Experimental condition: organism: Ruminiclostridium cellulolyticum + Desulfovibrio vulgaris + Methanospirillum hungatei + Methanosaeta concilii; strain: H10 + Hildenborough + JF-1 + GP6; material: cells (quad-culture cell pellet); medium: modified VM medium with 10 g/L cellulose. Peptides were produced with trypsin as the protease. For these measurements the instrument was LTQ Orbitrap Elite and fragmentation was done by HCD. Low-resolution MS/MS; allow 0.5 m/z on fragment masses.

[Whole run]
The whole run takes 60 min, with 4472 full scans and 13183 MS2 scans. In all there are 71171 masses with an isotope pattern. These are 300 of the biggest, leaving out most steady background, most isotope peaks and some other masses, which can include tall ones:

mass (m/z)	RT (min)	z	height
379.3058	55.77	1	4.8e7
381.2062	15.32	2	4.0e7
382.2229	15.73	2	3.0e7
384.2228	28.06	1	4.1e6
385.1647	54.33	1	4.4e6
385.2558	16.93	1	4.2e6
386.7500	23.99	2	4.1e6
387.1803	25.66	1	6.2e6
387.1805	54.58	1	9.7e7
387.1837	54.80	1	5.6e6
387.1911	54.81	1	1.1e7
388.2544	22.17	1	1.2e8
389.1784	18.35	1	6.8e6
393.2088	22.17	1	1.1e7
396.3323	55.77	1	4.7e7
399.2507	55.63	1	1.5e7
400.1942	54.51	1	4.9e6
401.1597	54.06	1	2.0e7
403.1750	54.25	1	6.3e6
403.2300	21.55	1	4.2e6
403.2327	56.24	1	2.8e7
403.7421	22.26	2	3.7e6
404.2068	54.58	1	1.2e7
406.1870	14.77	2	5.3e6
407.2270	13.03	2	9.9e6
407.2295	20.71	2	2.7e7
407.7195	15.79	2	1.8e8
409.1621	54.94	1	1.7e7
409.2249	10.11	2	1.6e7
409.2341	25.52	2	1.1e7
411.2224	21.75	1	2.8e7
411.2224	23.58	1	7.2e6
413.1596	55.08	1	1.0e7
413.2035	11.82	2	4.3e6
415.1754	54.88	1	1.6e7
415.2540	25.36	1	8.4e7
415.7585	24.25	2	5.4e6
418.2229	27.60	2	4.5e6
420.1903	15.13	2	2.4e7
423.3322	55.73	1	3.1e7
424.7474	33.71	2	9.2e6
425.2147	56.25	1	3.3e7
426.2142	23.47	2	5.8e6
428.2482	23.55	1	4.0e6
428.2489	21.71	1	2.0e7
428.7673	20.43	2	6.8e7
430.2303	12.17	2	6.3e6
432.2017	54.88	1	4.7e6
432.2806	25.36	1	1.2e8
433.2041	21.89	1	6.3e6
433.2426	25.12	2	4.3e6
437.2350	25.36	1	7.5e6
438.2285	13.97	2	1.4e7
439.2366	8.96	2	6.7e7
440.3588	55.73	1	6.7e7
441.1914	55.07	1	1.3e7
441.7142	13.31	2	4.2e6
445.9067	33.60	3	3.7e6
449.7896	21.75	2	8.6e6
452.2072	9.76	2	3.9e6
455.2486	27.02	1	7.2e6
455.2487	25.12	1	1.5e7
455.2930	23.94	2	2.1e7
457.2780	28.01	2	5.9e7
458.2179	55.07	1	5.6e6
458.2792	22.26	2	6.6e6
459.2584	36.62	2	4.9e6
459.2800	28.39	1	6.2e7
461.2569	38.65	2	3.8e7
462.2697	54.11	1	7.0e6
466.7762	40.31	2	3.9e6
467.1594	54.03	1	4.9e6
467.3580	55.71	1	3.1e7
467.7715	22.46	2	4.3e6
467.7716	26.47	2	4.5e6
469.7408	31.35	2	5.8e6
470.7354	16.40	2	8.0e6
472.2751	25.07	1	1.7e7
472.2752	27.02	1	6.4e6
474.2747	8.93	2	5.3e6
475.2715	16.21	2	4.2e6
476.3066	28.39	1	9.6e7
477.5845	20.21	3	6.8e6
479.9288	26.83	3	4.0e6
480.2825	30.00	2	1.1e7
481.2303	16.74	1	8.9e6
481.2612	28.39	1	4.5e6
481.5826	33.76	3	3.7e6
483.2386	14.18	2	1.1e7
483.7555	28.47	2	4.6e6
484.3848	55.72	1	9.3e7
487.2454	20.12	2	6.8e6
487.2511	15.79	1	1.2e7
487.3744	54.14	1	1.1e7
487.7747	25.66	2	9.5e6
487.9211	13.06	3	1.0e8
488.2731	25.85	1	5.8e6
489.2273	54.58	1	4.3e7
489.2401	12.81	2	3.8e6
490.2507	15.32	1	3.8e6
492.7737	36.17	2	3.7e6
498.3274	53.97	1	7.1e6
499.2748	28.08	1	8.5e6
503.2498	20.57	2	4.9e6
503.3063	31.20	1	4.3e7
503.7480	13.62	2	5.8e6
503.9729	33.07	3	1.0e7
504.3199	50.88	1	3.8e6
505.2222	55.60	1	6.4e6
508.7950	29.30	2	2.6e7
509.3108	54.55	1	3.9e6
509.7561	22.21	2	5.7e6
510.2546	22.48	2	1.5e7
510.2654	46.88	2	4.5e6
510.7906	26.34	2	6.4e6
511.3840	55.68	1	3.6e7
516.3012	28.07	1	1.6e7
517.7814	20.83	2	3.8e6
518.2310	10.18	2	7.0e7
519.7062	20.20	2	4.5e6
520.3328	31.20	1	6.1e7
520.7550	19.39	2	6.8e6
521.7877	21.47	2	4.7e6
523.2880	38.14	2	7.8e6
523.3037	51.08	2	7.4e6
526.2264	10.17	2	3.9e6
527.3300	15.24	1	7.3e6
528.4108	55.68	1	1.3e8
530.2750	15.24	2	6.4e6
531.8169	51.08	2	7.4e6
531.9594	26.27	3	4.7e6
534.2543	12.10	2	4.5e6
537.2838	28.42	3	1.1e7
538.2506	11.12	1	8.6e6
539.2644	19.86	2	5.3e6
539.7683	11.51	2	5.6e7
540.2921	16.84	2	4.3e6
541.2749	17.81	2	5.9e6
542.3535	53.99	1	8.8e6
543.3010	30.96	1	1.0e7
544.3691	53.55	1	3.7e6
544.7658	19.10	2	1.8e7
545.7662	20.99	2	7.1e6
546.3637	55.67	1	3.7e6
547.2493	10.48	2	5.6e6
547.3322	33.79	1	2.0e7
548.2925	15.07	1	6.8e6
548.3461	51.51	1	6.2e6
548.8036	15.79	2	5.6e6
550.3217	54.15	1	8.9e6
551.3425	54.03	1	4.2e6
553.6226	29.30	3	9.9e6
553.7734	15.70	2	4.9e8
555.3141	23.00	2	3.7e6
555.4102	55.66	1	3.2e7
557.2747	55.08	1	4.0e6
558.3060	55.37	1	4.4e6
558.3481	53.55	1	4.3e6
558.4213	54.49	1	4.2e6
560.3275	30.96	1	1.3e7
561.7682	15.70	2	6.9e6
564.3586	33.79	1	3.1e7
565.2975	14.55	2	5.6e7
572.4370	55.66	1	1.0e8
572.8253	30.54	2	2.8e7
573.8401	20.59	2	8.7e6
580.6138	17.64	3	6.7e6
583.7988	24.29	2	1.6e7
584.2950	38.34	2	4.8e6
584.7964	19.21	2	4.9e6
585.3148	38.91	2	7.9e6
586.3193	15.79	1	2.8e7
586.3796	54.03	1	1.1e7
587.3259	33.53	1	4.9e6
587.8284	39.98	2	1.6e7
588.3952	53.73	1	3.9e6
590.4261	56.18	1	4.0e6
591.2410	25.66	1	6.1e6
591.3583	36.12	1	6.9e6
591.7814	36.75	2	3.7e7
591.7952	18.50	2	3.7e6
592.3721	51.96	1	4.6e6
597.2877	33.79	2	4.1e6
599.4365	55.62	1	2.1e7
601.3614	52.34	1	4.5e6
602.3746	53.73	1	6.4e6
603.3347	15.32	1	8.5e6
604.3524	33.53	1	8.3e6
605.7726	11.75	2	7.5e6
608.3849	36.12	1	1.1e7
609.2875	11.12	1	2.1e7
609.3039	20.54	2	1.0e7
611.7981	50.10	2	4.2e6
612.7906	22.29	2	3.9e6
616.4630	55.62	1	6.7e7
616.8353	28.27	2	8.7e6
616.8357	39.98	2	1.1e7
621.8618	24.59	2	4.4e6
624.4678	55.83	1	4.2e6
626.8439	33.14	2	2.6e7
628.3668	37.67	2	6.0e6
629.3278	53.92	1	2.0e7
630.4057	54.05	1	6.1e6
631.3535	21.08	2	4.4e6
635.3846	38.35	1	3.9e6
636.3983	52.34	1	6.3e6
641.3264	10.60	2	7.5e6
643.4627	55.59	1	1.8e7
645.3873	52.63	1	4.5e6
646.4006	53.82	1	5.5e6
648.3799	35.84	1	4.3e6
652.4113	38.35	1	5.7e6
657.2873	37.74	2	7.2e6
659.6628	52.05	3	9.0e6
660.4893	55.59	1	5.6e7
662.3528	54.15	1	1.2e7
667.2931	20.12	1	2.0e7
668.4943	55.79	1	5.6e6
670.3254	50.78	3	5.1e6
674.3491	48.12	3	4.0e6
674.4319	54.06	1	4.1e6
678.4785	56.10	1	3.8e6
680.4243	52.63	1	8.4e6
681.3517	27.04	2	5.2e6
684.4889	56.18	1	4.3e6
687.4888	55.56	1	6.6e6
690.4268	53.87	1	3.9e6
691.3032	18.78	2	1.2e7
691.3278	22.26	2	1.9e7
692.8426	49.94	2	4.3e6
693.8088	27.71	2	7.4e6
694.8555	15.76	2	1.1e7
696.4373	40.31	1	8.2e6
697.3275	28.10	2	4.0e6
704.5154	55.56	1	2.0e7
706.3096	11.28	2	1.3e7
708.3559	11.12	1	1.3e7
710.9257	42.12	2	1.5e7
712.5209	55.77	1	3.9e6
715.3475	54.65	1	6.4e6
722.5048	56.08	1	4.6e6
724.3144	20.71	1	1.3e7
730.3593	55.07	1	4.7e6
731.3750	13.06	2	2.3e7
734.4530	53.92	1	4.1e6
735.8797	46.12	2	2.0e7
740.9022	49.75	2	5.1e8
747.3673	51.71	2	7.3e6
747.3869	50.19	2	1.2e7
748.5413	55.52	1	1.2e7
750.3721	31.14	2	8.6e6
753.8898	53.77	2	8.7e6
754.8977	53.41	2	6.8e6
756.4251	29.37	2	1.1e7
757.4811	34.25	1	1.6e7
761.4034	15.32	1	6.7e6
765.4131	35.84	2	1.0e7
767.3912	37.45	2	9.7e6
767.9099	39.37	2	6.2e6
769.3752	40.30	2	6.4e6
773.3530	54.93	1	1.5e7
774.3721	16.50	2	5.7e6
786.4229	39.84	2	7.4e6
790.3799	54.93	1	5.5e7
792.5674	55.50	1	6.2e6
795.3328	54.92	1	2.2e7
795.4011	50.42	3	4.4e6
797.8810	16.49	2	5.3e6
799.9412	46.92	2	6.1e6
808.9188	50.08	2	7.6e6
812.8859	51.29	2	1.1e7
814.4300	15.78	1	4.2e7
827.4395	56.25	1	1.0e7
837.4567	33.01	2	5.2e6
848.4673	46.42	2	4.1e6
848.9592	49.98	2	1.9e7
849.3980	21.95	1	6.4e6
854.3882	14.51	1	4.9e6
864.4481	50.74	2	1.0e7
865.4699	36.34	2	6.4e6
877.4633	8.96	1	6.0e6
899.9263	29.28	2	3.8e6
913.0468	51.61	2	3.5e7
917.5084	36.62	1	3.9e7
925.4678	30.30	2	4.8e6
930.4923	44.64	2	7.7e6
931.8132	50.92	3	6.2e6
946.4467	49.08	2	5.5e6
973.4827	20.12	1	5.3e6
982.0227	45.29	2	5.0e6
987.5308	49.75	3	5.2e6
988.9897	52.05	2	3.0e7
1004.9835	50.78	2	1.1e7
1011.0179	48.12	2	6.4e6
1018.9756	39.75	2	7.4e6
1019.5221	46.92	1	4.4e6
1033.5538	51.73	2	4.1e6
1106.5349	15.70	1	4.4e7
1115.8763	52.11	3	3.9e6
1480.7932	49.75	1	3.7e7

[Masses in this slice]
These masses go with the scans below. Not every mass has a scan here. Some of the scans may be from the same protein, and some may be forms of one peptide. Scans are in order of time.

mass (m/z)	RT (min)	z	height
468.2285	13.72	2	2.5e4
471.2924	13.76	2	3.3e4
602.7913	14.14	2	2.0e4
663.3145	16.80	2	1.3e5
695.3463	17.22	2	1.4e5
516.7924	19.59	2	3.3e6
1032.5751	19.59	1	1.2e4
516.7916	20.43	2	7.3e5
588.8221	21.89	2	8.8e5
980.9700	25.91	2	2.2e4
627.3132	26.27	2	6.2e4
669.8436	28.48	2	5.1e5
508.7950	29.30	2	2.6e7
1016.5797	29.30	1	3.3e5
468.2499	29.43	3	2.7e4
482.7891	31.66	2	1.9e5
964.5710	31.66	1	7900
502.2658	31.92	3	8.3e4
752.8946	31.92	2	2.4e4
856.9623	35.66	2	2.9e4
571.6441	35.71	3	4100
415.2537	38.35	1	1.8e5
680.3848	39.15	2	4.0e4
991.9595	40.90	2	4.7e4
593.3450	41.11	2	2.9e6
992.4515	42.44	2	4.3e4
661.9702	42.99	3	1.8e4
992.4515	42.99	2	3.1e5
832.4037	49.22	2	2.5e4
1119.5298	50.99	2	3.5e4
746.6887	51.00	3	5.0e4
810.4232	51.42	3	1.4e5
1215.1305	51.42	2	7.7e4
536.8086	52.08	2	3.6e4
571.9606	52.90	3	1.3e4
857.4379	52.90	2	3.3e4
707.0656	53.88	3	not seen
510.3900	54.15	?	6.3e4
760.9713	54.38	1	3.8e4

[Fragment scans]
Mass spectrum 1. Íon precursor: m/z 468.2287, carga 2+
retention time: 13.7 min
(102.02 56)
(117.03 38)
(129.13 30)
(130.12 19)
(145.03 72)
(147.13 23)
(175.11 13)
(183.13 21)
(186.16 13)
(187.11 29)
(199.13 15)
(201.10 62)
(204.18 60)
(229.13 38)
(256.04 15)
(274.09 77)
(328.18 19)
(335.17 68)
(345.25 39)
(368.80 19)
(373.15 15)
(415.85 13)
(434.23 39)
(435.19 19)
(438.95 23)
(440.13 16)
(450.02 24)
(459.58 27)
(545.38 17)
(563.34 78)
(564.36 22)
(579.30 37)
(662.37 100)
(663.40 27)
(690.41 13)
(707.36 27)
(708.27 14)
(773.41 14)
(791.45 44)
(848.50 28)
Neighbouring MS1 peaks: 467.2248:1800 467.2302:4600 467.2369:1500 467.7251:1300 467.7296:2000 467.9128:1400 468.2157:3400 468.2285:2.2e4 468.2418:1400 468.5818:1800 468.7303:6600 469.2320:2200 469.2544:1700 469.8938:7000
Top candidate: SGEVEVMGK
Probability correct: 99%
From: Homocysteine biosynthesis enzyme sulfur-incorporation domain-containing protein (DVU_2938, Q727B7, Nitratidesulfovibrio vulgaris)
Annotated peaks: y1 (147.13), y2 (204.18), y3 (335.17), y4 (434.23), y5 (563.34), y6 (662.37), y7 (791.45), y8 (848.50), b2 (145.03), b3 (274.09), b4 (373.15), y1-H2O (129.13), y2-H2O (186.16), y2-NH3 (187.11), y5-H2O (545.38), y7-H2O (773.41), y8-H2O++ (415.85), b3-H2O (256.04), a2 (117.03), p-H2O++ (459.58), y5 13C (564.36), y6 13C (663.40)

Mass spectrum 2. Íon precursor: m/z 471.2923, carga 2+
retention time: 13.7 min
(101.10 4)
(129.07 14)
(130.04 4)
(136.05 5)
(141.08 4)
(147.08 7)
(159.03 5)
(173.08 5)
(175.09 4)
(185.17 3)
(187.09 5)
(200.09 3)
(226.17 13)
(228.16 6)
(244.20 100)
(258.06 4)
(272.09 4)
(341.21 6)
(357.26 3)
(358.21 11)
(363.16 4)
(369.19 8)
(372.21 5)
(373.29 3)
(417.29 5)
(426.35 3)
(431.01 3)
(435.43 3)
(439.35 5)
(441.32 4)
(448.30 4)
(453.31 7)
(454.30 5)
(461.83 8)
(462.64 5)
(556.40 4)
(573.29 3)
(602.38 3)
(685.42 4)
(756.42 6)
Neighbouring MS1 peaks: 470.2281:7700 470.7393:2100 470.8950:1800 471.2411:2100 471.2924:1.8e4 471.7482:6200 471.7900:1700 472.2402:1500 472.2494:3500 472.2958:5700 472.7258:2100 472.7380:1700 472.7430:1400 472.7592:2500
Top candidate: no confident match

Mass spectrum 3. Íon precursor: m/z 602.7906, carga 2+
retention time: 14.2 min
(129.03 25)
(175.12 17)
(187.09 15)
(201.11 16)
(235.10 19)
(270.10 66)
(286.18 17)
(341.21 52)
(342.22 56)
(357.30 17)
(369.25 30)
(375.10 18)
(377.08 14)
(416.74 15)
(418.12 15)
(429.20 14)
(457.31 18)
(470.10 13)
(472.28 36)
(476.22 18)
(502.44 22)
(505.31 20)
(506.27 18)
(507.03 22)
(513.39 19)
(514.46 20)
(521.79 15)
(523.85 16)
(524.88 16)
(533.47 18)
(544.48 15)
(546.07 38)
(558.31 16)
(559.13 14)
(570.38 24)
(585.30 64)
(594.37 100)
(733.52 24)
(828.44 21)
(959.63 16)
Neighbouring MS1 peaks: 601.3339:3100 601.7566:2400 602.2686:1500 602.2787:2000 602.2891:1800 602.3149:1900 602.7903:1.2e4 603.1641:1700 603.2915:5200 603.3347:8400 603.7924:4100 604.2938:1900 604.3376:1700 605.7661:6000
Top candidate: RAEDNLEMAR
Probability correct: 85%
From: DUF2800 domain-containing protein (Ccel_3066, B8I926)
Annotated peaks: y1 (175.12), y4 (506.27), y6 (733.52), b3 (357.30), b4 (472.28), b7 (828.44), a1 (129.03), a5 (558.31)

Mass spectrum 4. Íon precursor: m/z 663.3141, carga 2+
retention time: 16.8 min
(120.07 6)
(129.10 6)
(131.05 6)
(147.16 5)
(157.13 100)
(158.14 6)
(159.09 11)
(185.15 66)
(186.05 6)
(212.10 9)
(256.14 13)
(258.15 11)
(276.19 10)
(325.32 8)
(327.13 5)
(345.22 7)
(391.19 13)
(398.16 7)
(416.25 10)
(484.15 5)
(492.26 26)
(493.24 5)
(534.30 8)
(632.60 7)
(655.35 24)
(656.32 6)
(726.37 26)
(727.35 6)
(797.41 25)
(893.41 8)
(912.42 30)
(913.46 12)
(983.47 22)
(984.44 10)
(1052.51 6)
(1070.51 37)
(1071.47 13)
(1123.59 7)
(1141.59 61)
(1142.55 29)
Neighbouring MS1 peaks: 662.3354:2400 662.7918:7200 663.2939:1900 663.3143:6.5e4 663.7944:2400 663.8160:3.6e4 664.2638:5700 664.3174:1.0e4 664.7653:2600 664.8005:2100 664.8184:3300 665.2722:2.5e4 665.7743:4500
Top candidate: AIASADAAYTDEK
Probability correct: 99%
From: Vitamin B12-dependent ribonucleotide reductase (Ccel_2401, B8I5J5)
Annotated peaks: y1 (147.16), y2 (276.19), y3 (391.19), y4 (492.26), y5 (655.35), y6 (726.37), y7 (797.41), y8 (912.42), y9 (983.47), y10 (1070.51), y11 (1141.59), b2 (185.15), b3 (256.14), y1-H2O (129.10), y2-H2O (258.15), y10-H2O (1052.51), y11-H2O (1123.59), b4-H2O (325.32), a2 (157.13), y4 13C (493.24), y5 13C (656.32), y6 13C (727.35), y8 13C (913.46), y9 13C (984.44), y10 13C (1071.47), y11 13C (1142.55)

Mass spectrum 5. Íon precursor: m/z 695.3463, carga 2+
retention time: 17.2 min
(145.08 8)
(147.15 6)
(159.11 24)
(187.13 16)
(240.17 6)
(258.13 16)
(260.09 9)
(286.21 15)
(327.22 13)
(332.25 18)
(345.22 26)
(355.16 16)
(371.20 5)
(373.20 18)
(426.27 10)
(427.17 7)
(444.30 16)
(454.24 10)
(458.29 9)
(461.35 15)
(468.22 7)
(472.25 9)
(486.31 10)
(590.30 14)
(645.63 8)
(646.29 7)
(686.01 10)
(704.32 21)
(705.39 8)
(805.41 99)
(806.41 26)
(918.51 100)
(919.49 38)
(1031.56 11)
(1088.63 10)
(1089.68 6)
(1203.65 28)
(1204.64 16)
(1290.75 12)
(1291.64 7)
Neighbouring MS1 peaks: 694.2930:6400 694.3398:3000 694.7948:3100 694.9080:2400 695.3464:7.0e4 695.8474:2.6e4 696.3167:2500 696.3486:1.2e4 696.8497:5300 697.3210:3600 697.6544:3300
Top candidate: VSDGIITNEEGQK
Probability correct: 99%
From: Uncharacterized protein (Ccel_1170, B8I027)
Annotated peaks: y1 (147.15), y3 (332.25), y4 (461.35), y5 (590.30), y6 (704.32), y7 (805.41), y8 (918.51), y9 (1031.56), y10 (1088.63), y11 (1203.65), y12 (1290.75), y12++ (646.29), b2 (187.13), b5 (472.25), y2-NH3 (258.13), b5-H2O (454.24), a2 (159.11), a5 or y4-NH3 (444.30), y6 13C (705.39), y7 13C (806.41), y8 13C (919.49), y10 13C (1089.68), y11 13C (1204.64), y12 13C (1291.64)

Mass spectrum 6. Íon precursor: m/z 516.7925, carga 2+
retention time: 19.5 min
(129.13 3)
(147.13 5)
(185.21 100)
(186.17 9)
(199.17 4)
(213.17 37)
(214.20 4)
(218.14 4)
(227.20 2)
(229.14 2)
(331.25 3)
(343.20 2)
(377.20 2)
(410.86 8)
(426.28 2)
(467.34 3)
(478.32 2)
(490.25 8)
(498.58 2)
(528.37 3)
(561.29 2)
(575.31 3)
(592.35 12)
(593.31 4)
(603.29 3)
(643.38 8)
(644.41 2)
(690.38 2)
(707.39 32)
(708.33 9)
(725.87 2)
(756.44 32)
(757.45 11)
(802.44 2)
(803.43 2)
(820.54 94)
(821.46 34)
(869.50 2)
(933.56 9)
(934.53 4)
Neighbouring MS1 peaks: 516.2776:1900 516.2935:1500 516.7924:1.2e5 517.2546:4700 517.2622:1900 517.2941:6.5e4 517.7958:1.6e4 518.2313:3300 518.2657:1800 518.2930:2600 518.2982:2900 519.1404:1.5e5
Top candidate: VIIDNM[+15.9949]IAK
Probability correct: 99%
From: cellulase (Ccel_0920, B8I8Q5)
Annotated peaks: y1 (147.13), y2 (218.14), y3 (331.25), y4 (478.32), y5 (592.35), y6 (707.39), y7 (820.54), y7++ (410.86), y8 (933.56), y8++ (467.34), b2 (213.17), y1-H2O (129.13), y5-NH3 (575.31), y6-NH3 (690.38), y7-H2O (802.44), y7-NH3 (803.43), b8-NH3 (869.50), a2 (185.21), y5 13C (593.31), y6 13C (708.33), y7 13C (821.46), y8 13C (934.53)

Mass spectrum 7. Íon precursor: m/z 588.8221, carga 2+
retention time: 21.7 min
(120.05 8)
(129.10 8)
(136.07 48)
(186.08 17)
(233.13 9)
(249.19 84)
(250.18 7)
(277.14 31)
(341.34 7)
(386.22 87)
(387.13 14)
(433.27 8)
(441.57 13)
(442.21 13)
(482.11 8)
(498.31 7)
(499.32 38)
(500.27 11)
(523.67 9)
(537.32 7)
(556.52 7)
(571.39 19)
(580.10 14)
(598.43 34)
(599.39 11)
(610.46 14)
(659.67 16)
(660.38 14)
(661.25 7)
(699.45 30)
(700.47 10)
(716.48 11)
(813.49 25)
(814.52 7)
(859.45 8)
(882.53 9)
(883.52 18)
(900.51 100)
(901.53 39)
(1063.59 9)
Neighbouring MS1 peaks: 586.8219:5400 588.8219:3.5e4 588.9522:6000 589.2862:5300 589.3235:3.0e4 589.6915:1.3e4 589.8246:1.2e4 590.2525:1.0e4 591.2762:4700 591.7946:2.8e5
Top candidate: LYSNTVIPNR
Probability correct: 99%
From: DNA-directed RNA polymerase subunit beta (rpoB, B8I5N2)
Annotated peaks: y3 (386.22), y4 (499.32), y5 (598.43), y6 (699.45), y7 (813.49), y8 (900.51), y9 (1063.59), b2 (277.14), y6-H2O++ (341.34), y8-H2O (882.53), y8-NH3 (883.52), b6-H2O (660.38), a2 (249.19), p-H2O++ (580.10), Imm-Y (136.07), y3 13C (387.13), y4 13C (500.27), y5 13C (599.39), y6 13C (700.47), y7 13C (814.52), y8 13C (901.53)

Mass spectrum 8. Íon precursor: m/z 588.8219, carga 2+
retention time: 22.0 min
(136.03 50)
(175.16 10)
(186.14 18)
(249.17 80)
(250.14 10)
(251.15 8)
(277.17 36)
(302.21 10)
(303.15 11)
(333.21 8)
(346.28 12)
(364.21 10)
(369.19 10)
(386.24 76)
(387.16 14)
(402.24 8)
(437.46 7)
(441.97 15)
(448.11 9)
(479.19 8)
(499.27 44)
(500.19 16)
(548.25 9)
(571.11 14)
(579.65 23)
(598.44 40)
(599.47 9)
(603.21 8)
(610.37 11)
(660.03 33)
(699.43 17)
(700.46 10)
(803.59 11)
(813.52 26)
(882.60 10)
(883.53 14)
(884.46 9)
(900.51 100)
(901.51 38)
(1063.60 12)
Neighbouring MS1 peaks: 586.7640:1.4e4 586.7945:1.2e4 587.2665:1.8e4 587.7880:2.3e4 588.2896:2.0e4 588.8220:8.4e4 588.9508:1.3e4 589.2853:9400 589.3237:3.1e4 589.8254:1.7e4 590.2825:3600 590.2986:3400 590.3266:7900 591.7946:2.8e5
Same precursor as scan 7 and at about the same time. The peaks in common include scan 7's b2, y3, y4, y5, y6, y7, y8 and y9.
Top candidate: LYSNTVIPNR
Probability correct: 99%
From: DNA-directed RNA polymerase subunit beta (rpoB, B8I5N2)
Annotated peaks: y1 (175.16), y3 (386.24), y4 (499.27), y5 (598.44), y6 (699.43), y7 (813.52), y8 (900.51), y9 (1063.60), b2 (277.17), b3 (364.21), y3-NH3 (369.19), y8-H2O (882.60), y8-NH3 (883.53), y8-H2O++ (441.97), b3-H2O (346.28), a2 (249.17), p-H2O++ (579.65), Imm-Y (136.03), y3 13C (387.16), y4 13C (500.19), y5 13C (599.47), y6 13C (700.46), y8-NH3 13C (884.46), y8 13C (901.51)

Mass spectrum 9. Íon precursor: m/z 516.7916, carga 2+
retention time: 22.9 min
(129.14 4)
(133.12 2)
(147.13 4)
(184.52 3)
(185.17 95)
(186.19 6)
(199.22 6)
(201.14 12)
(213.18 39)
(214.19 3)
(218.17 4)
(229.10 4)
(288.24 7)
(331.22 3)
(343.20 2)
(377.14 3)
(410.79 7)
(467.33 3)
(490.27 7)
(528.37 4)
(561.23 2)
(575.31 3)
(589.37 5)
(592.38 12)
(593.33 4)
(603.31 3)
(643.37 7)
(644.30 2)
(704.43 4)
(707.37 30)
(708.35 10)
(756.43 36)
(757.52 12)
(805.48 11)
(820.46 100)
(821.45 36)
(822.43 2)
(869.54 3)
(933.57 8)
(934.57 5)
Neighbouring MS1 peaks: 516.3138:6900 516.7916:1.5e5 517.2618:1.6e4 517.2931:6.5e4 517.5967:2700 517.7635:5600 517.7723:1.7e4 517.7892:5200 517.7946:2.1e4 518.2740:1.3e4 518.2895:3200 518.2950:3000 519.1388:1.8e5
Same precursor as scan 6, but 3 min later. The peaks in common include that scan's y2, y3, y5, y6, y7, y7++, y8 and y8++.
Top candidate: VIIDNM[+15.9949]IAK
Probability correct: 99%
From: cellulase (Ccel_0920, B8I8Q5)
Annotated peaks: y1 (147.13), y2 (218.17), y3 (331.22), y5 (592.38), y6 (707.37), y7 (820.46), y7++ (410.79), y8 (933.57), y8++ (467.33), b2 (213.18), y1-H2O (129.14), y2-NH3 (201.14), y5-NH3 (575.31), b8-NH3 (869.54), a2 (185.17), y5 13C (593.33), y6 13C (708.35), y7 13C (821.45), y8 13C (934.57)

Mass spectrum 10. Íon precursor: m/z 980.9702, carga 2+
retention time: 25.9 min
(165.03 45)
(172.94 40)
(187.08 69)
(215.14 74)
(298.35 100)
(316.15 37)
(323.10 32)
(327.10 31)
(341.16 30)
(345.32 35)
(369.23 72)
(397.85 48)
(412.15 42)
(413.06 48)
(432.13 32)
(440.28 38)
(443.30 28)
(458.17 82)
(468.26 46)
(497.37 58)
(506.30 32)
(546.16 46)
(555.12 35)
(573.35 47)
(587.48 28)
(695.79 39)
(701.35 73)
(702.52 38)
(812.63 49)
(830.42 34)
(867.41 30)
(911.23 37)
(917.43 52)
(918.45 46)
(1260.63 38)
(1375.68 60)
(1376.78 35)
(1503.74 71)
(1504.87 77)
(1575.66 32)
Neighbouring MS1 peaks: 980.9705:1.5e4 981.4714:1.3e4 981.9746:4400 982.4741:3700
Top candidate: TLTAAGADDEVSEKPEAAVS
Probability correct: 90%
From: HTH cro/C1-type domain-containing protein (DVU_2836, Q727L9, Nitratidesulfovibrio vulgaris)
Annotated peaks: y6 (573.35), y8 (830.42), y9 (917.43), y12 (1260.63), y13 (1375.68), y15 (1503.74), b2 (215.14), b3 (316.15), b5 (458.17), b4-H2O (369.23), b5-H2O (440.28), b6-H2O (497.37), a2 (187.08), y7 or b8 (701.35), y13 13C (1376.78), y15 13C (1504.87)

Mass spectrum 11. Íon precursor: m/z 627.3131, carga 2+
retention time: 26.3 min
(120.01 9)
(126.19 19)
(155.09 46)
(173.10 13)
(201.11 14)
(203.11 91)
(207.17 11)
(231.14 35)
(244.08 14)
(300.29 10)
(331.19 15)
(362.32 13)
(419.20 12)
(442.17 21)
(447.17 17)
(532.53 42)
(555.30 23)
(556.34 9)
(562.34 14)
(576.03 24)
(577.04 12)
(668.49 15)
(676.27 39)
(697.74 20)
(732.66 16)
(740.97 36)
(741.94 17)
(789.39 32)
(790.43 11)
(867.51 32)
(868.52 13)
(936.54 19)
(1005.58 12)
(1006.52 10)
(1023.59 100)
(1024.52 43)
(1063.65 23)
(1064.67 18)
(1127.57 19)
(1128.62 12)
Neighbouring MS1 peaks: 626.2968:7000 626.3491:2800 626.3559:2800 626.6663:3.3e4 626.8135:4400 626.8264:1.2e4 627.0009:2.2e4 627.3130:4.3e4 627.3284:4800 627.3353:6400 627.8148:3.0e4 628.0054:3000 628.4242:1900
Top candidate: VMSFINDTAQK
Probability correct: 99%
From: Vitamin B12-dependent ribonucleotide reductase (Ccel_2401, B8I5J5)
Annotated peaks: y5 (562.34), y6 (676.27), y7 (789.39), y8 (936.54), y9 (1023.59), b2 (231.14), y9-H2O (1005.58), b3-H2O (300.29), a2 (203.11), y4 or b4-H2O (447.17), Imm-F (120.01), y9 13C (1024.52)

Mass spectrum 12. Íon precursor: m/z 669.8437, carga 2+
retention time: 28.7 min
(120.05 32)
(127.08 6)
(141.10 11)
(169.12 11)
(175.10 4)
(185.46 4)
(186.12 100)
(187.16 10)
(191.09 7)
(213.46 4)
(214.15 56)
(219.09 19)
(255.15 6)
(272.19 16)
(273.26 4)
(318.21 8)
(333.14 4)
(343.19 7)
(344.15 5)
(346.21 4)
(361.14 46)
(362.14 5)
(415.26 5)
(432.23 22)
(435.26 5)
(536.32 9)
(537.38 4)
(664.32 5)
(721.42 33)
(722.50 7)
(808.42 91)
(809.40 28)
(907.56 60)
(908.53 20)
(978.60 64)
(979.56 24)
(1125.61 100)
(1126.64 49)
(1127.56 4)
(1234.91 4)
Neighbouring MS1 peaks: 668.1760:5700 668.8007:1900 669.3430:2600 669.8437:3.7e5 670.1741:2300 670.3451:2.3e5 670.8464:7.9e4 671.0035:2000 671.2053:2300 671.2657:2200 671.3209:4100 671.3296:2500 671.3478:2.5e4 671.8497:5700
Top candidate: NVFAVSGQTYPR
Probability correct: 99%
From: Adenylosuccinate lyase (Ccel_0723, B8I7U5)
Annotated peaks: y1 (175.10), y2 (272.19), y3 (435.26), y4 (536.32), y5 (664.32), y6 (721.42), y7 (808.42), y8 (907.56), y9 (978.60), y10 (1125.61), b2 (214.15), b3 (361.14), b4 (432.23), y2-NH3 (255.15), b3-H2O (343.19), b4-NH3 (415.26), a2 (186.12), a3 (333.14), Imm-F (120.05), b3 13C (362.14), y4 13C (537.38), y6 13C (722.50), y7 13C (809.40), y8 13C (908.53), y9 13C (979.56), y10 13C (1126.64)

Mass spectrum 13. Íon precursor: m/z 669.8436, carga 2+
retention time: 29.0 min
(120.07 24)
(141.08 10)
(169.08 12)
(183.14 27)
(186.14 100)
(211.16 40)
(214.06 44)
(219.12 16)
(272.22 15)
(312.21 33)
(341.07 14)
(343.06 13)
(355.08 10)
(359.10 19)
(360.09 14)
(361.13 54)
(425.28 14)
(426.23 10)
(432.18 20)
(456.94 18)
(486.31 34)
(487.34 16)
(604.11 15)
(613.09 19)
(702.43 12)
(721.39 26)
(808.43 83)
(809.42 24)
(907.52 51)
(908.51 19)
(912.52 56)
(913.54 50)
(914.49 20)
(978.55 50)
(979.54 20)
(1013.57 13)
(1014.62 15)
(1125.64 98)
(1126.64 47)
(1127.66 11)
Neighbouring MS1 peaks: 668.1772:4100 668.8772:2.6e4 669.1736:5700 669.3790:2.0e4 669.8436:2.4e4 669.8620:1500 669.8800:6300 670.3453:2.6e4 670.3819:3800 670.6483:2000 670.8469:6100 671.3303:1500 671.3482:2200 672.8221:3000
Same precursor as scan 12 and at about the same time. The peaks in common include scan 12's b3, b4, y2, y6, y7, y8, y9 and y10.
Top candidate: NVFAVSGQTYPR
Probability correct: 99%
From: Adenylosuccinate lyase (Ccel_0723, B8I7U5)
Annotated peaks: y2 (272.22), y6 (721.39), y7 (808.43), y8 (907.52), y9 (978.55), y10 (1125.64), y11++ (613.09), b2 (214.06), b3 (361.13), b4 (432.18), a2 (186.14), Imm-F (120.07), y7 13C (809.42), y8 13C (908.51), y9 13C (979.54), y10 13C (1126.64)

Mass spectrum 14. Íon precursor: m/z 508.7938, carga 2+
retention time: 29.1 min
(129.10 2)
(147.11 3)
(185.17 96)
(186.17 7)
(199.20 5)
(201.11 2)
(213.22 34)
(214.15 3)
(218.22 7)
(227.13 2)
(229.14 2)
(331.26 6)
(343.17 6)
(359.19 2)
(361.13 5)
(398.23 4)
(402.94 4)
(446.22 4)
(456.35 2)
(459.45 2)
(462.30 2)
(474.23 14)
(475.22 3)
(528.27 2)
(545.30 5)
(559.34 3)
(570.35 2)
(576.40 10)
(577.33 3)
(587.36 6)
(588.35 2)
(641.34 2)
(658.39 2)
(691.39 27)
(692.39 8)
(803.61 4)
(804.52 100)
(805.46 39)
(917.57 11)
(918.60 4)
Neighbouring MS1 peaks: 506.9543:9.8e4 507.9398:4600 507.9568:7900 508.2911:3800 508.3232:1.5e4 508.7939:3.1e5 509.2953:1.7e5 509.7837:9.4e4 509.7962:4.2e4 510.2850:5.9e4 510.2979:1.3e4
Relative to scan 9, the neutral mass is about 16.00 Da lighter. The peaks in common include that scan's b2, y1, y2 and y3. Shifted by that mass, divided by the ion's charge: scan 9's y5 to 576.40, y6 to 691.39, y7 to 804.52, y7++ to 402.94, y8 to 917.57.
Top candidate: VIIDNMIAK
Probability correct: 99%
From: cellulase (Ccel_0920, B8I8Q5)
Annotated peaks: y1 (147.11), y2 (218.22), y3 (331.26), y4 (462.30), y5 (576.40), y6 (691.39), y7 (804.52), y7++ (402.94), y8 (917.57), y8++ (459.45), b2 (213.22), y1-H2O (129.10), y5-NH3 (559.34), a2 (185.17), a6 (658.39), y5 13C (577.33), y6 13C (692.39), y7 13C (805.46), y8 13C (918.60)

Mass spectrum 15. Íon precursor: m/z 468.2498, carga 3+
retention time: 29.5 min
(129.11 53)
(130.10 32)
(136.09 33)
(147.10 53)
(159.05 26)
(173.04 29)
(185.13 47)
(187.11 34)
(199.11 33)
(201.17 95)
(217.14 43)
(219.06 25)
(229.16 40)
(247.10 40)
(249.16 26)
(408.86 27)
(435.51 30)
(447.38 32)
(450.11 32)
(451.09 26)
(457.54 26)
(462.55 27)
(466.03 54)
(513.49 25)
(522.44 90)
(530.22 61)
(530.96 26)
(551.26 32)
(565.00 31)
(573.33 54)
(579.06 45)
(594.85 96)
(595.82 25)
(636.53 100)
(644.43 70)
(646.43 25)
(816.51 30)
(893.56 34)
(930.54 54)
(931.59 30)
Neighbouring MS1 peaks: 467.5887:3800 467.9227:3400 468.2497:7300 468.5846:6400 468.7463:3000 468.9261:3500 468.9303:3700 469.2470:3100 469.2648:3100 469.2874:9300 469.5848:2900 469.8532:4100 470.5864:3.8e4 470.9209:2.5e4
Top candidate: MDLLNGLNKEQK
Probability correct: 99%
From: ATP-dependent DNA helicase (Ccel_0373, B8I5U1)
Annotated peaks: y1 (147.10), y5 (646.43), y7 (816.51), y7++ (408.86), y8 (930.54), y8++ (466.03), y9++ (522.44), y10++ (579.06), y11++ (636.53), b2 (247.10), b6 (644.43), b10++ (565.00), y1-H2O (129.11), y9-H2O++ (513.49), a2 (219.06), p-H2O+++ (462.55), y8 13C (931.59)

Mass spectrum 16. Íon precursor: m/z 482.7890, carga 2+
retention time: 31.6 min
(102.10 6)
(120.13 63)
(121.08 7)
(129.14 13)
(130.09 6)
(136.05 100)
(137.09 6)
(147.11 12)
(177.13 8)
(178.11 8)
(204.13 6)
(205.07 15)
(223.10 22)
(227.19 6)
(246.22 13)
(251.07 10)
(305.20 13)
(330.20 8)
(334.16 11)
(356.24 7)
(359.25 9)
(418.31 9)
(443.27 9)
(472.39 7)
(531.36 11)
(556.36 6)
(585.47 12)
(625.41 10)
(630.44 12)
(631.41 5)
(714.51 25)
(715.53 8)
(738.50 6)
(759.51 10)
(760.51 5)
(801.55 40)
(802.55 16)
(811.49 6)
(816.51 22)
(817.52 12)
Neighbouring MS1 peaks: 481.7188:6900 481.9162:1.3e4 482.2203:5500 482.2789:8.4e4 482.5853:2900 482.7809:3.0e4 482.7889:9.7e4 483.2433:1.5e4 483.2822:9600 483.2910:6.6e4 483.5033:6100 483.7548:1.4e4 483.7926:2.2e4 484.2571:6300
Top candidate: YSELLIVK
Probability correct: 99%
From: Fimbrial assembly family protein (Ccel_2407, B8I5K1)
Annotated peaks: y1 (147.11), y2 (246.22), y3 (359.25), y4 (472.39), y5 (585.47), y6 (714.51), y7 (801.55), b2 (251.07), y1-H2O (129.14), a2 (223.10), y6 13C (715.53), y7 13C (802.55)

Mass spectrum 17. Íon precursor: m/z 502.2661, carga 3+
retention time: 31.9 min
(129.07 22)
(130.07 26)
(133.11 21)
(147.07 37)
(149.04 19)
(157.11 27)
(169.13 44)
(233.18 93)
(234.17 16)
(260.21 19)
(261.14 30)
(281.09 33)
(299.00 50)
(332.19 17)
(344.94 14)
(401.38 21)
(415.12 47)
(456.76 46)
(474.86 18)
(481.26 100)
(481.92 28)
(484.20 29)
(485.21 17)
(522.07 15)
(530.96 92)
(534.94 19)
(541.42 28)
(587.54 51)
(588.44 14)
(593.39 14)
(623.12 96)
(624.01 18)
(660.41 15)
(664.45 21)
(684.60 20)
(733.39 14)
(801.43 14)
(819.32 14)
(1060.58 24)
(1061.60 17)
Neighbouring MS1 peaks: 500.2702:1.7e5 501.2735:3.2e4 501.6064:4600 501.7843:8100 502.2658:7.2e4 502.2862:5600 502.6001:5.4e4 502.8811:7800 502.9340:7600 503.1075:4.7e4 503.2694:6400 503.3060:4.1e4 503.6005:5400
Top candidate: M[+15.9949]IAIGSDHAGYLLK
Probability correct: 99%
From: Sugar-phosphate isomerase, RpiB/LacA/LacB family (Ccel_0259, B8I566)
Annotated peaks: y1 (147.07), y2 (260.21), y5 (593.39), y6 (664.45), y7 (801.43), y7++ (401.38), y10 (1060.58), y10++ (530.96), y11++ (587.54), b2 (261.14), b3 (332.19), b9++ (456.76), y1-H2O (129.07), y1-NH3 (130.07), b5-H2O (484.20), a2 (233.18), y12++ or b12++ (623.12), y10 13C (1061.60)

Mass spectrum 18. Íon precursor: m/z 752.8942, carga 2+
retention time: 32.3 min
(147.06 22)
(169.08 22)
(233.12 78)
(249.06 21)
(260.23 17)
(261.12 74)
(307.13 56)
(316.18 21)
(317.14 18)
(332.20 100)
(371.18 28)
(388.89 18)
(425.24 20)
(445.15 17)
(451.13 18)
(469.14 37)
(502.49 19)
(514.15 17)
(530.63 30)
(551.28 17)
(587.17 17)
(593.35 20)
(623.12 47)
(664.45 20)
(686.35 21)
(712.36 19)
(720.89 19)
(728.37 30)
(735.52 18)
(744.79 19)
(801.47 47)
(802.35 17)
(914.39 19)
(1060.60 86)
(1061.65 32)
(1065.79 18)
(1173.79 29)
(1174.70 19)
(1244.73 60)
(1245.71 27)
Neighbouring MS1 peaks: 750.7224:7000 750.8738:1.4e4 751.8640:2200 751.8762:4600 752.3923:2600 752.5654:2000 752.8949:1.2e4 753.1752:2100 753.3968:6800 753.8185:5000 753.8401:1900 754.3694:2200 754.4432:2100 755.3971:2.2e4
Same neutral mass as scan 17, in a different charge state and at about the same time. Shared peaks include that scan's b3, y1, y2, y5, y6, y7, y10 and y10++.
Top candidate: M[+15.9949]IAIGSDHAGYLLK
Probability correct: 99%
From: Sugar-phosphate isomerase, RpiB/LacA/LacB family (Ccel_0259, B8I566)
Annotated peaks: y1 (147.06), y2 (260.23), y5 (593.35), y6 (664.45), y7 (801.47), y10 (1060.60), y10++ (530.63), y11 (1173.79), y12 (1244.73), y12++ (623.12), b2 (261.12), b3 (332.20), b4 (445.15), b7-H2O (686.35), a2 (233.12), b5 or y9++ (502.49), p-NH3++ (744.79), y7 13C (802.35), y10 13C (1061.65), y11 13C (1174.70)

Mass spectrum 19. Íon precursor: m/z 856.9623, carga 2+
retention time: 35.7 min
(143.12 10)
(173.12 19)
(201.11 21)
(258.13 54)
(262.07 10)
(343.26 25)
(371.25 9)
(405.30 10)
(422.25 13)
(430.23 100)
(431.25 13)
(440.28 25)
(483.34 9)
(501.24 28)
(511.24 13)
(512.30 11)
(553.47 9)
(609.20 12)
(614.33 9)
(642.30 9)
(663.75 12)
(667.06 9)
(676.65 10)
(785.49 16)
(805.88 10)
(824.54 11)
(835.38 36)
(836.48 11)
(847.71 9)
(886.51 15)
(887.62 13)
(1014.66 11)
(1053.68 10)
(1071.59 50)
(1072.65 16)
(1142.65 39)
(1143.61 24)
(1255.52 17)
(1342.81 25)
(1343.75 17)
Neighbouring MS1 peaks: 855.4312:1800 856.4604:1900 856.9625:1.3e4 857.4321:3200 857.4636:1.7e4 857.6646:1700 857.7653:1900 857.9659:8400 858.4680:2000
Top candidate: SIGISIAGQTGNLAPADK
Probability correct: 99%
From: Pyrimidine-nucleoside phosphorylase (Ccel_1750, B8I2V8)
Annotated peaks: y2 (262.07), y4 (430.23), y5 (501.24), y6 (614.33), y8 (785.49), y9 (886.51), y10 (1014.66), y11 (1071.59), y12 (1142.65), y13 (1255.52), y14 (1342.81), b2 (201.11), b3 (258.13), b4 (371.25), b7 (642.30), y5-H2O (483.34), b5-H2O (440.28), b6-H2O (553.47), a2 (173.12), a4 (343.26), y4 13C (431.25), y11 13C (1072.65), y12 13C (1143.61), y14 13C (1343.75)

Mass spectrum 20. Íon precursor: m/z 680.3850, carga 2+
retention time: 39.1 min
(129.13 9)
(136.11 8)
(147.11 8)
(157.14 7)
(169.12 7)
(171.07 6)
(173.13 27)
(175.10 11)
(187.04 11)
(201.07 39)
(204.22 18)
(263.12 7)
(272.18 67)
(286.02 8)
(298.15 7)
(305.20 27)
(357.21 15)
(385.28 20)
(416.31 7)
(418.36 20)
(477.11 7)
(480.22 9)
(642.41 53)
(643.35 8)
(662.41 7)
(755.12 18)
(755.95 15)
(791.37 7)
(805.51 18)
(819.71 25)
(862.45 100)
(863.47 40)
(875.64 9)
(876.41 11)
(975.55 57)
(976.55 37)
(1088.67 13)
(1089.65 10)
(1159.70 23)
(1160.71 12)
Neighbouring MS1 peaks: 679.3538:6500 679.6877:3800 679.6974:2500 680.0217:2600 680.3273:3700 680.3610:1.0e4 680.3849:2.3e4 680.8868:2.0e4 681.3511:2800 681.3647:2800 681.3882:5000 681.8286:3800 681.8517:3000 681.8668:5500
Top candidate: TVAILGYPEQIR
Probability correct: 99%
From: K Homology domain-containing protein (MCON_0291, F4BVA4, Methanothrix soehngenii)
Annotated peaks: y1 (175.10), y3 (416.31), y5 (642.41), y6 (805.51), y7 (862.45), y8 (975.55), y9 (1088.67), y10 (1159.70), b2 (201.07), b3 (272.18), b4 (385.28), y1-H2O (157.14), b5-H2O (480.22), a2 (173.13), a4 (357.21), Imm-Y (136.11), y5 13C (643.35), y7 13C (863.47), y8 13C (976.55), y9 13C (1089.65), y10 13C (1160.71)

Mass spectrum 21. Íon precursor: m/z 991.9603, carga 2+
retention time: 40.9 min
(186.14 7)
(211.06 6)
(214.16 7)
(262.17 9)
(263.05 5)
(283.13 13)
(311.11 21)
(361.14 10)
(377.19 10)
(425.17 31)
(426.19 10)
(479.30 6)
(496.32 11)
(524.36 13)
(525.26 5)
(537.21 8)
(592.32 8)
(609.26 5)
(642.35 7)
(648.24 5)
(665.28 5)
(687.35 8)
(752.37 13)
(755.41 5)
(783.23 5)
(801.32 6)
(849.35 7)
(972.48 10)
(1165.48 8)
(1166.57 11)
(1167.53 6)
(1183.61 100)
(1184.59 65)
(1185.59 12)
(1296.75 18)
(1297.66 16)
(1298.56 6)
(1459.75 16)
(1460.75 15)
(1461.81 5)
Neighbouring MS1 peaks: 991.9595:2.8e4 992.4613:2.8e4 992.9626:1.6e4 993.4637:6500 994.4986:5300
Top candidate: YFNVYLPNGYSQSDTSK
Probability correct: 99%
From: cellulase (Ccel_0920, B8I8Q5)
Annotated peaks: y5 (537.21), y6 (665.28), y7 (752.37), y9 (972.48), y11 (1183.61), y11++ (592.32), y12 (1296.75), y13 (1459.75), b2 (311.11), b3 (425.17), b4 (524.36), b5 (687.35), y6-NH3 (648.24), y11-H2O (1165.48), y11-NH3 (1166.57), a2 (283.13), a4 (496.32), b3 13C (426.19), b4 13C (525.26), y11-NH3 13C (1167.53), y11 13C (1184.59), y12 13C (1297.66), y13 13C (1460.75)

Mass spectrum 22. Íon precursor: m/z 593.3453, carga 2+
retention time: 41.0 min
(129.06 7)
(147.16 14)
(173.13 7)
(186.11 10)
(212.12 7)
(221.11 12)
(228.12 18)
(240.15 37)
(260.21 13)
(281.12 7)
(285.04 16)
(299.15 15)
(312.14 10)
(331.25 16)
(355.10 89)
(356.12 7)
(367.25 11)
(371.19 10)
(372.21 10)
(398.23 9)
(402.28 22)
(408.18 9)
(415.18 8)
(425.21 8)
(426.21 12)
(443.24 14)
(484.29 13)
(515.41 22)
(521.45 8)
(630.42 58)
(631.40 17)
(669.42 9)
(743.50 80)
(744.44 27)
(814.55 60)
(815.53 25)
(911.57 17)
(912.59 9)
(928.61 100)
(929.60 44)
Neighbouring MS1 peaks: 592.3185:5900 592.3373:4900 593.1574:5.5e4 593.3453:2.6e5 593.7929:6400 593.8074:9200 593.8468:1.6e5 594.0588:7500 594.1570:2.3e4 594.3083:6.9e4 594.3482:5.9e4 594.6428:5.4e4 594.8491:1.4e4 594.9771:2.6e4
Top candidate: KVVEVDLQQK
Probability correct: 70%
Alternatives: KQDIVLDNLK - 10%
From: K(+)-insensitive pyrophosphate-energized proton pump (hppA, B8I4X7), if the peptide is right
Annotated peaks, taking the likeliest candidate: y1 (147.16), b2 (228.12), b8 (911.57), y1-H2O (129.06), a3 (299.15), b8 13C (912.59)

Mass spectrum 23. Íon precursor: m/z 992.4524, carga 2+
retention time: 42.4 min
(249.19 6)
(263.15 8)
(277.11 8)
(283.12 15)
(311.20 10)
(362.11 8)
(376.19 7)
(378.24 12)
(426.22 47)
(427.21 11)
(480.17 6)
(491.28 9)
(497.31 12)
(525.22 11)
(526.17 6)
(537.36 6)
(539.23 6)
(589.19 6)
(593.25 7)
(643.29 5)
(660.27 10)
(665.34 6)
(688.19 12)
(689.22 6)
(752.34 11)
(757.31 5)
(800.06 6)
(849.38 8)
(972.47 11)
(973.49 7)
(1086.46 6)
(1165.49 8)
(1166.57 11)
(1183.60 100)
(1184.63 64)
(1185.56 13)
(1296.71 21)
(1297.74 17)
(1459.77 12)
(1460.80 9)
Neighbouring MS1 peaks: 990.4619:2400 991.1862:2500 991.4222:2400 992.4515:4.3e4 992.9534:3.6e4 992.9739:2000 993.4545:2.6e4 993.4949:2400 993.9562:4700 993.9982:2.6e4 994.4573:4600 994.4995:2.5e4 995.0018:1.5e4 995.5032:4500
Compared with scan 21, this peptide measures about 0.98 Da heavier. The peaks in common include scan 21's b2, y5, y6, y7, y9, y11, y12 and y13.
Top candidate: YFN[+0.9840]VYLPNGYSQSDTSK
Probability correct: 99%
From: cellulase (Ccel_0920, B8I8Q5)
Annotated peaks: y5 (537.36), y6 (665.34), y7 (752.34), y9 (972.47), y10 (1086.46), y11 (1183.60), y12 (1296.71), y13 (1459.77), b2 (311.20), b3 (426.22), b4 (525.22), b5 (688.19), y11-H2O (1165.49), y11-NH3 (1166.57), a2 (283.12), a4 (497.31), a5 (660.27), b3 13C (427.21), b5 13C (689.22), y9 13C (973.49), y11 13C (1184.63), y12 13C (1297.74), y13 13C (1460.80)

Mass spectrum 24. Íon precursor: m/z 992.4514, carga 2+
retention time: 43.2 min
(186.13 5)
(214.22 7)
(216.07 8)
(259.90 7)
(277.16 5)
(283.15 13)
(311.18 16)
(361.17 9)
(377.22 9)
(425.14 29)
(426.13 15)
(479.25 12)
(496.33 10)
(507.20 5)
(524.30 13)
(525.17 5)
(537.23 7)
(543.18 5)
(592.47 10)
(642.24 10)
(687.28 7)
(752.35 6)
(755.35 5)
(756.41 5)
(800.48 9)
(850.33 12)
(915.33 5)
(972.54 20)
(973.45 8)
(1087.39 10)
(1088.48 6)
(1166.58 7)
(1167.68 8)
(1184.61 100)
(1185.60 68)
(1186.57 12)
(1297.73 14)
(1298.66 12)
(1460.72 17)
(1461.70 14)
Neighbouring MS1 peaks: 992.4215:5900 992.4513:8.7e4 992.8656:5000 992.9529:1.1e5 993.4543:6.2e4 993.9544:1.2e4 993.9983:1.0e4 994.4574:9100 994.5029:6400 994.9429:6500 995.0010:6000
The same precursor as scan 23. A modification may sit on another residue here, which would move the fragments between the two sites. Recurring here: scan 23's b2, y5, y7 and y9.
Top candidate: YFNVYLPN[+0.9840]GYSQSDTSK
Probability correct: 85%
From: cellulase (Ccel_0920, B8I8Q5)
Annotated peaks: y5 (537.23), y7 (752.35), y8 (915.33), y9 (972.54), y10 (1087.39), y11 (1184.61), y12 (1297.73), y13 (1460.72), b2 (311.18), b3 (425.14), b4 (524.30), b5 (687.28), b6 (800.48), y2-H2O (216.07), y11-H2O (1166.58), b4-NH3 (507.20), a2 (283.15), a4 (496.33), b4 13C (525.17), y9 13C (973.45), y10 13C (1088.48), y11 13C (1185.60), y12 13C (1298.66), y13 13C (1461.70)

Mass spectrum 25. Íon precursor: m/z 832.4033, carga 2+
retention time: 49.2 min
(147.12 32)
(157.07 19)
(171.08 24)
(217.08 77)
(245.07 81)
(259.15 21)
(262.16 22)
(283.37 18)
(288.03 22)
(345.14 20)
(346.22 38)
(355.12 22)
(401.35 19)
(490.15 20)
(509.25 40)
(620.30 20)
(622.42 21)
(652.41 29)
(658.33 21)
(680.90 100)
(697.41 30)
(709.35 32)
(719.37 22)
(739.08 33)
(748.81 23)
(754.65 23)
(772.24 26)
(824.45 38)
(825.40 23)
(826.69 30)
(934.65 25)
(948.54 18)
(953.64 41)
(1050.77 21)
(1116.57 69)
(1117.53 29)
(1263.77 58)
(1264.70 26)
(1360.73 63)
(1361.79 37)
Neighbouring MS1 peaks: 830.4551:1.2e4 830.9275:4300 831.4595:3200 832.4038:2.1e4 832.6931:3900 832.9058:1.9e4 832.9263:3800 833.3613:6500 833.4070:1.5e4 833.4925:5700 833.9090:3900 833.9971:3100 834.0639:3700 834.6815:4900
Top candidate: GVFPFYEDSIYAQK
Probability correct: 99%
From: Vitamin B12-dependent ribonucleotide reductase (Ccel_2401, B8I5J5)
Annotated peaks: y1 (147.12), y3 (346.22), y4 (509.25), y5 (622.42), y6 (709.35), y7 (824.45), y8 (953.64), y9 (1116.57), y10 (1263.77), y11 (1360.73), y11++ (680.90), y12++ (754.65), b2 (157.07), b4 (401.35), y7 13C (825.40), y9 13C (1117.53), y10 13C (1264.70), y11 13C (1361.79)

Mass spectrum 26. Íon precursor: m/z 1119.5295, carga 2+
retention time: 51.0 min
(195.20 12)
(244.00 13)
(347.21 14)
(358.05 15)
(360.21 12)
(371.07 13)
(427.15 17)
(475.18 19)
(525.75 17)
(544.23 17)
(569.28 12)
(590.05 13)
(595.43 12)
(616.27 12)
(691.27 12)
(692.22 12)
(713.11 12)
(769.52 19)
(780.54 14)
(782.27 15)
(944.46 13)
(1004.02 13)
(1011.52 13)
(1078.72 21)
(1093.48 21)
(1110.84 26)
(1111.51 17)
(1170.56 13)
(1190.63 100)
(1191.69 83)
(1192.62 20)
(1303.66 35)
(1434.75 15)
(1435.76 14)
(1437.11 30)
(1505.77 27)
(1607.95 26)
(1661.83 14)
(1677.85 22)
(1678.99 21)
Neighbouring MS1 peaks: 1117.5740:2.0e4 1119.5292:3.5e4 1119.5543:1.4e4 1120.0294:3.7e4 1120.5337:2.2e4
Top candidate: QM[+15.9949]VSVATAMIPFLENDDANR
Probability correct: 90%
From: DNA-directed RNA polymerase subunit beta (rpoB, B8I5N2)
Annotated peaks: y3 (360.21), y4 (475.18), y9 (1093.48), y10 (1190.63), y11 (1303.66), y12 (1434.75), y13 (1505.77), y15 (1677.85), b3-NH3 (358.05), b5-NH3 (544.23), a3 (347.21), p-H2O++ (1110.84), y10 13C (1191.69), y12 13C (1435.76), y15 13C (1678.99)

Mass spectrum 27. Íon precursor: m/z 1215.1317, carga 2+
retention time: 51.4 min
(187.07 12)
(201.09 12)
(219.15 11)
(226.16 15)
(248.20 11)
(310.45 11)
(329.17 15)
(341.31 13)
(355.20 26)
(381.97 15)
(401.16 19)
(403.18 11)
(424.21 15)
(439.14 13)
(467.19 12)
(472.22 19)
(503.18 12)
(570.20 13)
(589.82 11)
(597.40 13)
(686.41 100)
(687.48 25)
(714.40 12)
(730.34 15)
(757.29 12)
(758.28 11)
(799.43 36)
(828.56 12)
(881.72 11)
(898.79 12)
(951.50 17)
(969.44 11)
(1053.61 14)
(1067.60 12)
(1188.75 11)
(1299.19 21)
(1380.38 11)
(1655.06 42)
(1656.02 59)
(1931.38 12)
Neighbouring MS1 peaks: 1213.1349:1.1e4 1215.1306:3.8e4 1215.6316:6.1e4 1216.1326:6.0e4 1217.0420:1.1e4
Top candidate: GNNDVAGFPQELTTSVIPLVETK
Probability correct: 90%
From: cellulase (Ccel_0920, B8I8Q5)
Annotated peaks: y2 (248.20), y6 (686.41), y7 (799.43), y8 (898.79), y15 (1655.06), b4 (401.16), b8-H2O (757.29), a5 (472.22), y6 13C (687.48)

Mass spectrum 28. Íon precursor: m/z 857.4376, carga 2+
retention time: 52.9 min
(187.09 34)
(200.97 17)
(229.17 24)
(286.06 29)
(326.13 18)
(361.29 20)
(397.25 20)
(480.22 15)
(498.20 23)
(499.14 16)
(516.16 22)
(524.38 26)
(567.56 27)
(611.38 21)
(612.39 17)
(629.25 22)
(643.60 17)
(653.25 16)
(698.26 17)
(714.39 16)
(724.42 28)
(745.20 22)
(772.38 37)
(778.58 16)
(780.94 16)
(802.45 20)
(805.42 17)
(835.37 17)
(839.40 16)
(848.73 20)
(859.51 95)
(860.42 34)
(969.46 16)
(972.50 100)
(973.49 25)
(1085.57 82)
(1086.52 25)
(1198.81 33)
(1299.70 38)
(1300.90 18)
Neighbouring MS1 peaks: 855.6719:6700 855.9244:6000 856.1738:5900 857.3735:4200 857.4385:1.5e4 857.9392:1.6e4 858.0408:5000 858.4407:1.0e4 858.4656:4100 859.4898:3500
Top candidate: DAVETLLLSTFYEGR
Probability correct: 99%
From: PP-loop domain protein (Ccel_3405, B8I1Q8)
Annotated peaks: y3 (361.29), y4 (524.38), y6 (772.38), y7 (859.51), y8 (972.50), y9 (1085.57), y10 (1198.81), y11 (1299.70), b2 (187.09), b3 (286.06), b5 (516.16), b6 (629.25), y5-H2O (653.25), b4-H2O (397.25), b5-H2O (498.20), b6-H2O (611.38), b7-H2O (724.42), p-H2O++ (848.73), y7 13C (860.42), y8 13C (973.49), y9 13C (1086.52), y11 13C (1300.90)

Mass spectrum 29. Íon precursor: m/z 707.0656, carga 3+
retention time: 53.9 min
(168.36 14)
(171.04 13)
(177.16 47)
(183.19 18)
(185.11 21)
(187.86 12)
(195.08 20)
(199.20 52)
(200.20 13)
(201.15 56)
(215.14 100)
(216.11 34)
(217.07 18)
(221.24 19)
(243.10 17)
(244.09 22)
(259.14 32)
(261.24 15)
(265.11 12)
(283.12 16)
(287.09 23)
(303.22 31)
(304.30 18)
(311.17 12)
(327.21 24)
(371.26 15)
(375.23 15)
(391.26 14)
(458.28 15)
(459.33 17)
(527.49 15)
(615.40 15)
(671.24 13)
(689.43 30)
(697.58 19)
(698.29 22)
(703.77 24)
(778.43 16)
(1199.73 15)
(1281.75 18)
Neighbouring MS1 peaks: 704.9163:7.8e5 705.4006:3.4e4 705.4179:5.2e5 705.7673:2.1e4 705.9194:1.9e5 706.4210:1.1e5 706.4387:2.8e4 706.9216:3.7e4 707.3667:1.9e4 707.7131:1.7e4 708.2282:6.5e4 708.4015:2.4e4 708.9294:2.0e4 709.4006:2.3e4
Top candidate: unassigned

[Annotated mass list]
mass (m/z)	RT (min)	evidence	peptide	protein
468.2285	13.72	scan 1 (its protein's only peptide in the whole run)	SGEVEVMGK	Homocysteine biosynthesis enzyme sulfur-incorporation domain-containing protein (Q727B7) (rests on one peptide)
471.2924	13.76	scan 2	unknown	-
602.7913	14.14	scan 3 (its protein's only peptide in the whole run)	RAEDNLEMAR	DUF2800 domain-containing protein (B8I926) (rests on one peptide)
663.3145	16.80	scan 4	AIASADAAYTDEK	Vitamin B12-dependent ribonucleotide reductase (B8I5J5)
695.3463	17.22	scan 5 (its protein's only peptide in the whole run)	VSDGIITNEEGQK	Uncharacterized protein (B8I027) (rests on one peptide)
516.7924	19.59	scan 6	VIIDNM[+15.9949]IAK	cellulase (B8I8Q5)
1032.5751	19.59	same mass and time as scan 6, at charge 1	VIIDNM[+15.9949]IAK	cellulase (B8I8Q5)
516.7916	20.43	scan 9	VIIDNM[+15.9949]IAK	cellulase (B8I8Q5)
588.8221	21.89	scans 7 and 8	LYSNTVIPNR	rpoB
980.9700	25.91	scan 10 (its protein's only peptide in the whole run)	TLTAAGADDEVSEKPEAAVS	HTH cro/C1-type domain-containing protein (Q727L9) (rests on one peptide)
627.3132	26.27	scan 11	VMSFINDTAQK	Vitamin B12-dependent ribonucleotide reductase (B8I5J5)
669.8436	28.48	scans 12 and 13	NVFAVSGQTYPR	Adenylosuccinate lyase (B8I7U5)
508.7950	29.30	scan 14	VIIDNMIAK	cellulase (B8I8Q5)
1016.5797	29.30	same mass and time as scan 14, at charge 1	VIIDNMIAK	cellulase (B8I8Q5)
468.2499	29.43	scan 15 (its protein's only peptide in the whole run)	MDLLNGLNKEQK	ATP-dependent DNA helicase (B8I5U1) (rests on one peptide)
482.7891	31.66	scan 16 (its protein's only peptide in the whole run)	YSELLIVK	Fimbrial assembly family protein (B8I5K1) (rests on one peptide)
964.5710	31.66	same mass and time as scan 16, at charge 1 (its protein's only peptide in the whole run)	YSELLIVK	Fimbrial assembly family protein (B8I5K1) (rests on one peptide)
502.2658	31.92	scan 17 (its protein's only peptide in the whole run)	M[+15.9949]IAIGSDHAGYLLK	Sugar-phosphate isomerase, RpiB/LacA/LacB family (B8I566) (rests on one peptide)
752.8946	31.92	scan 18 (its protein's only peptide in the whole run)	M[+15.9949]IAIGSDHAGYLLK	Sugar-phosphate isomerase, RpiB/LacA/LacB family (B8I566) (rests on one peptide)
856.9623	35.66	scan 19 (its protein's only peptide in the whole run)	SIGISIAGQTGNLAPADK	Pyrimidine-nucleoside phosphorylase (B8I2V8) (rests on one peptide)
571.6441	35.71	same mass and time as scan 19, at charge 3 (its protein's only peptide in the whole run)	SIGISIAGQTGNLAPADK	Pyrimidine-nucleoside phosphorylase (B8I2V8) (rests on one peptide)
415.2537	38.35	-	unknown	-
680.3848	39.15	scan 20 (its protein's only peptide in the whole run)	TVAILGYPEQIR	K Homology domain-containing protein (F4BVA4) (rests on one peptide)
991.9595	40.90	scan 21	YFNVYLPNGYSQSDTSK	cellulase (B8I8Q5)
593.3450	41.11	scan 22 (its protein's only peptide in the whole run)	KVVEVDLQQK (uncertain)	hppA, if the peptide is right (rests on one peptide)
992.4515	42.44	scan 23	YFN[+0.9840]VYLPNGYSQSDTSK	cellulase (B8I8Q5)
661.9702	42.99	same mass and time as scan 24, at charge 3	YFNVYLPN[+0.9840]GYSQSDTSK	cellulase (B8I8Q5)
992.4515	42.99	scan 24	YFNVYLPN[+0.9840]GYSQSDTSK	cellulase (B8I8Q5)
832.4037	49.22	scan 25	GVFPFYEDSIYAQK	Vitamin B12-dependent ribonucleotide reductase (B8I5J5)
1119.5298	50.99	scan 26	QM[+15.9949]VSVATAMIPFLENDDANR	rpoB
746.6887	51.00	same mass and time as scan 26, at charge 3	QM[+15.9949]VSVATAMIPFLENDDANR	rpoB
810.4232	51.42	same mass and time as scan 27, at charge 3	GNNDVAGFPQELTTSVIPLVETK	cellulase (B8I8Q5)
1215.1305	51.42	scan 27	GNNDVAGFPQELTTSVIPLVETK	cellulase (B8I8Q5)
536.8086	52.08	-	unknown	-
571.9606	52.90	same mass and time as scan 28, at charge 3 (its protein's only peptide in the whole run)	DAVETLLLSTFYEGR	PP-loop domain protein (B8I1Q8) (rests on one peptide)
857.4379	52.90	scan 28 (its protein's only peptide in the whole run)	DAVETLLLSTFYEGR	PP-loop domain protein (B8I1Q8) (rests on one peptide)
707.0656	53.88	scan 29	unknown	-
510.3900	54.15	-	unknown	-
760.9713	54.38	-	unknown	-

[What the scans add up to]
- Scans 4, 11 and 25: 3 peptides of Vitamin B12-dependent ribonucleotide reductase (Ccel_2401, B8I5J5). These scans cover residues 38-50, 370-380 and 390-403 of its 795 residues.
- Scans 6, 9, 14, 21, 23, 24 and 27: 3 peptides of cellulase (Ccel_0920, B8I8Q5). These scans cover residues 71-87, 117-125 and 141-163 of its 391 residues.
- Scans 7, 8 and 26: 2 peptides of DNA-directed RNA polymerase subunit beta (rpoB, B8I5N2). These scans cover residues 156-165 and 636-655 of its 1246 residues.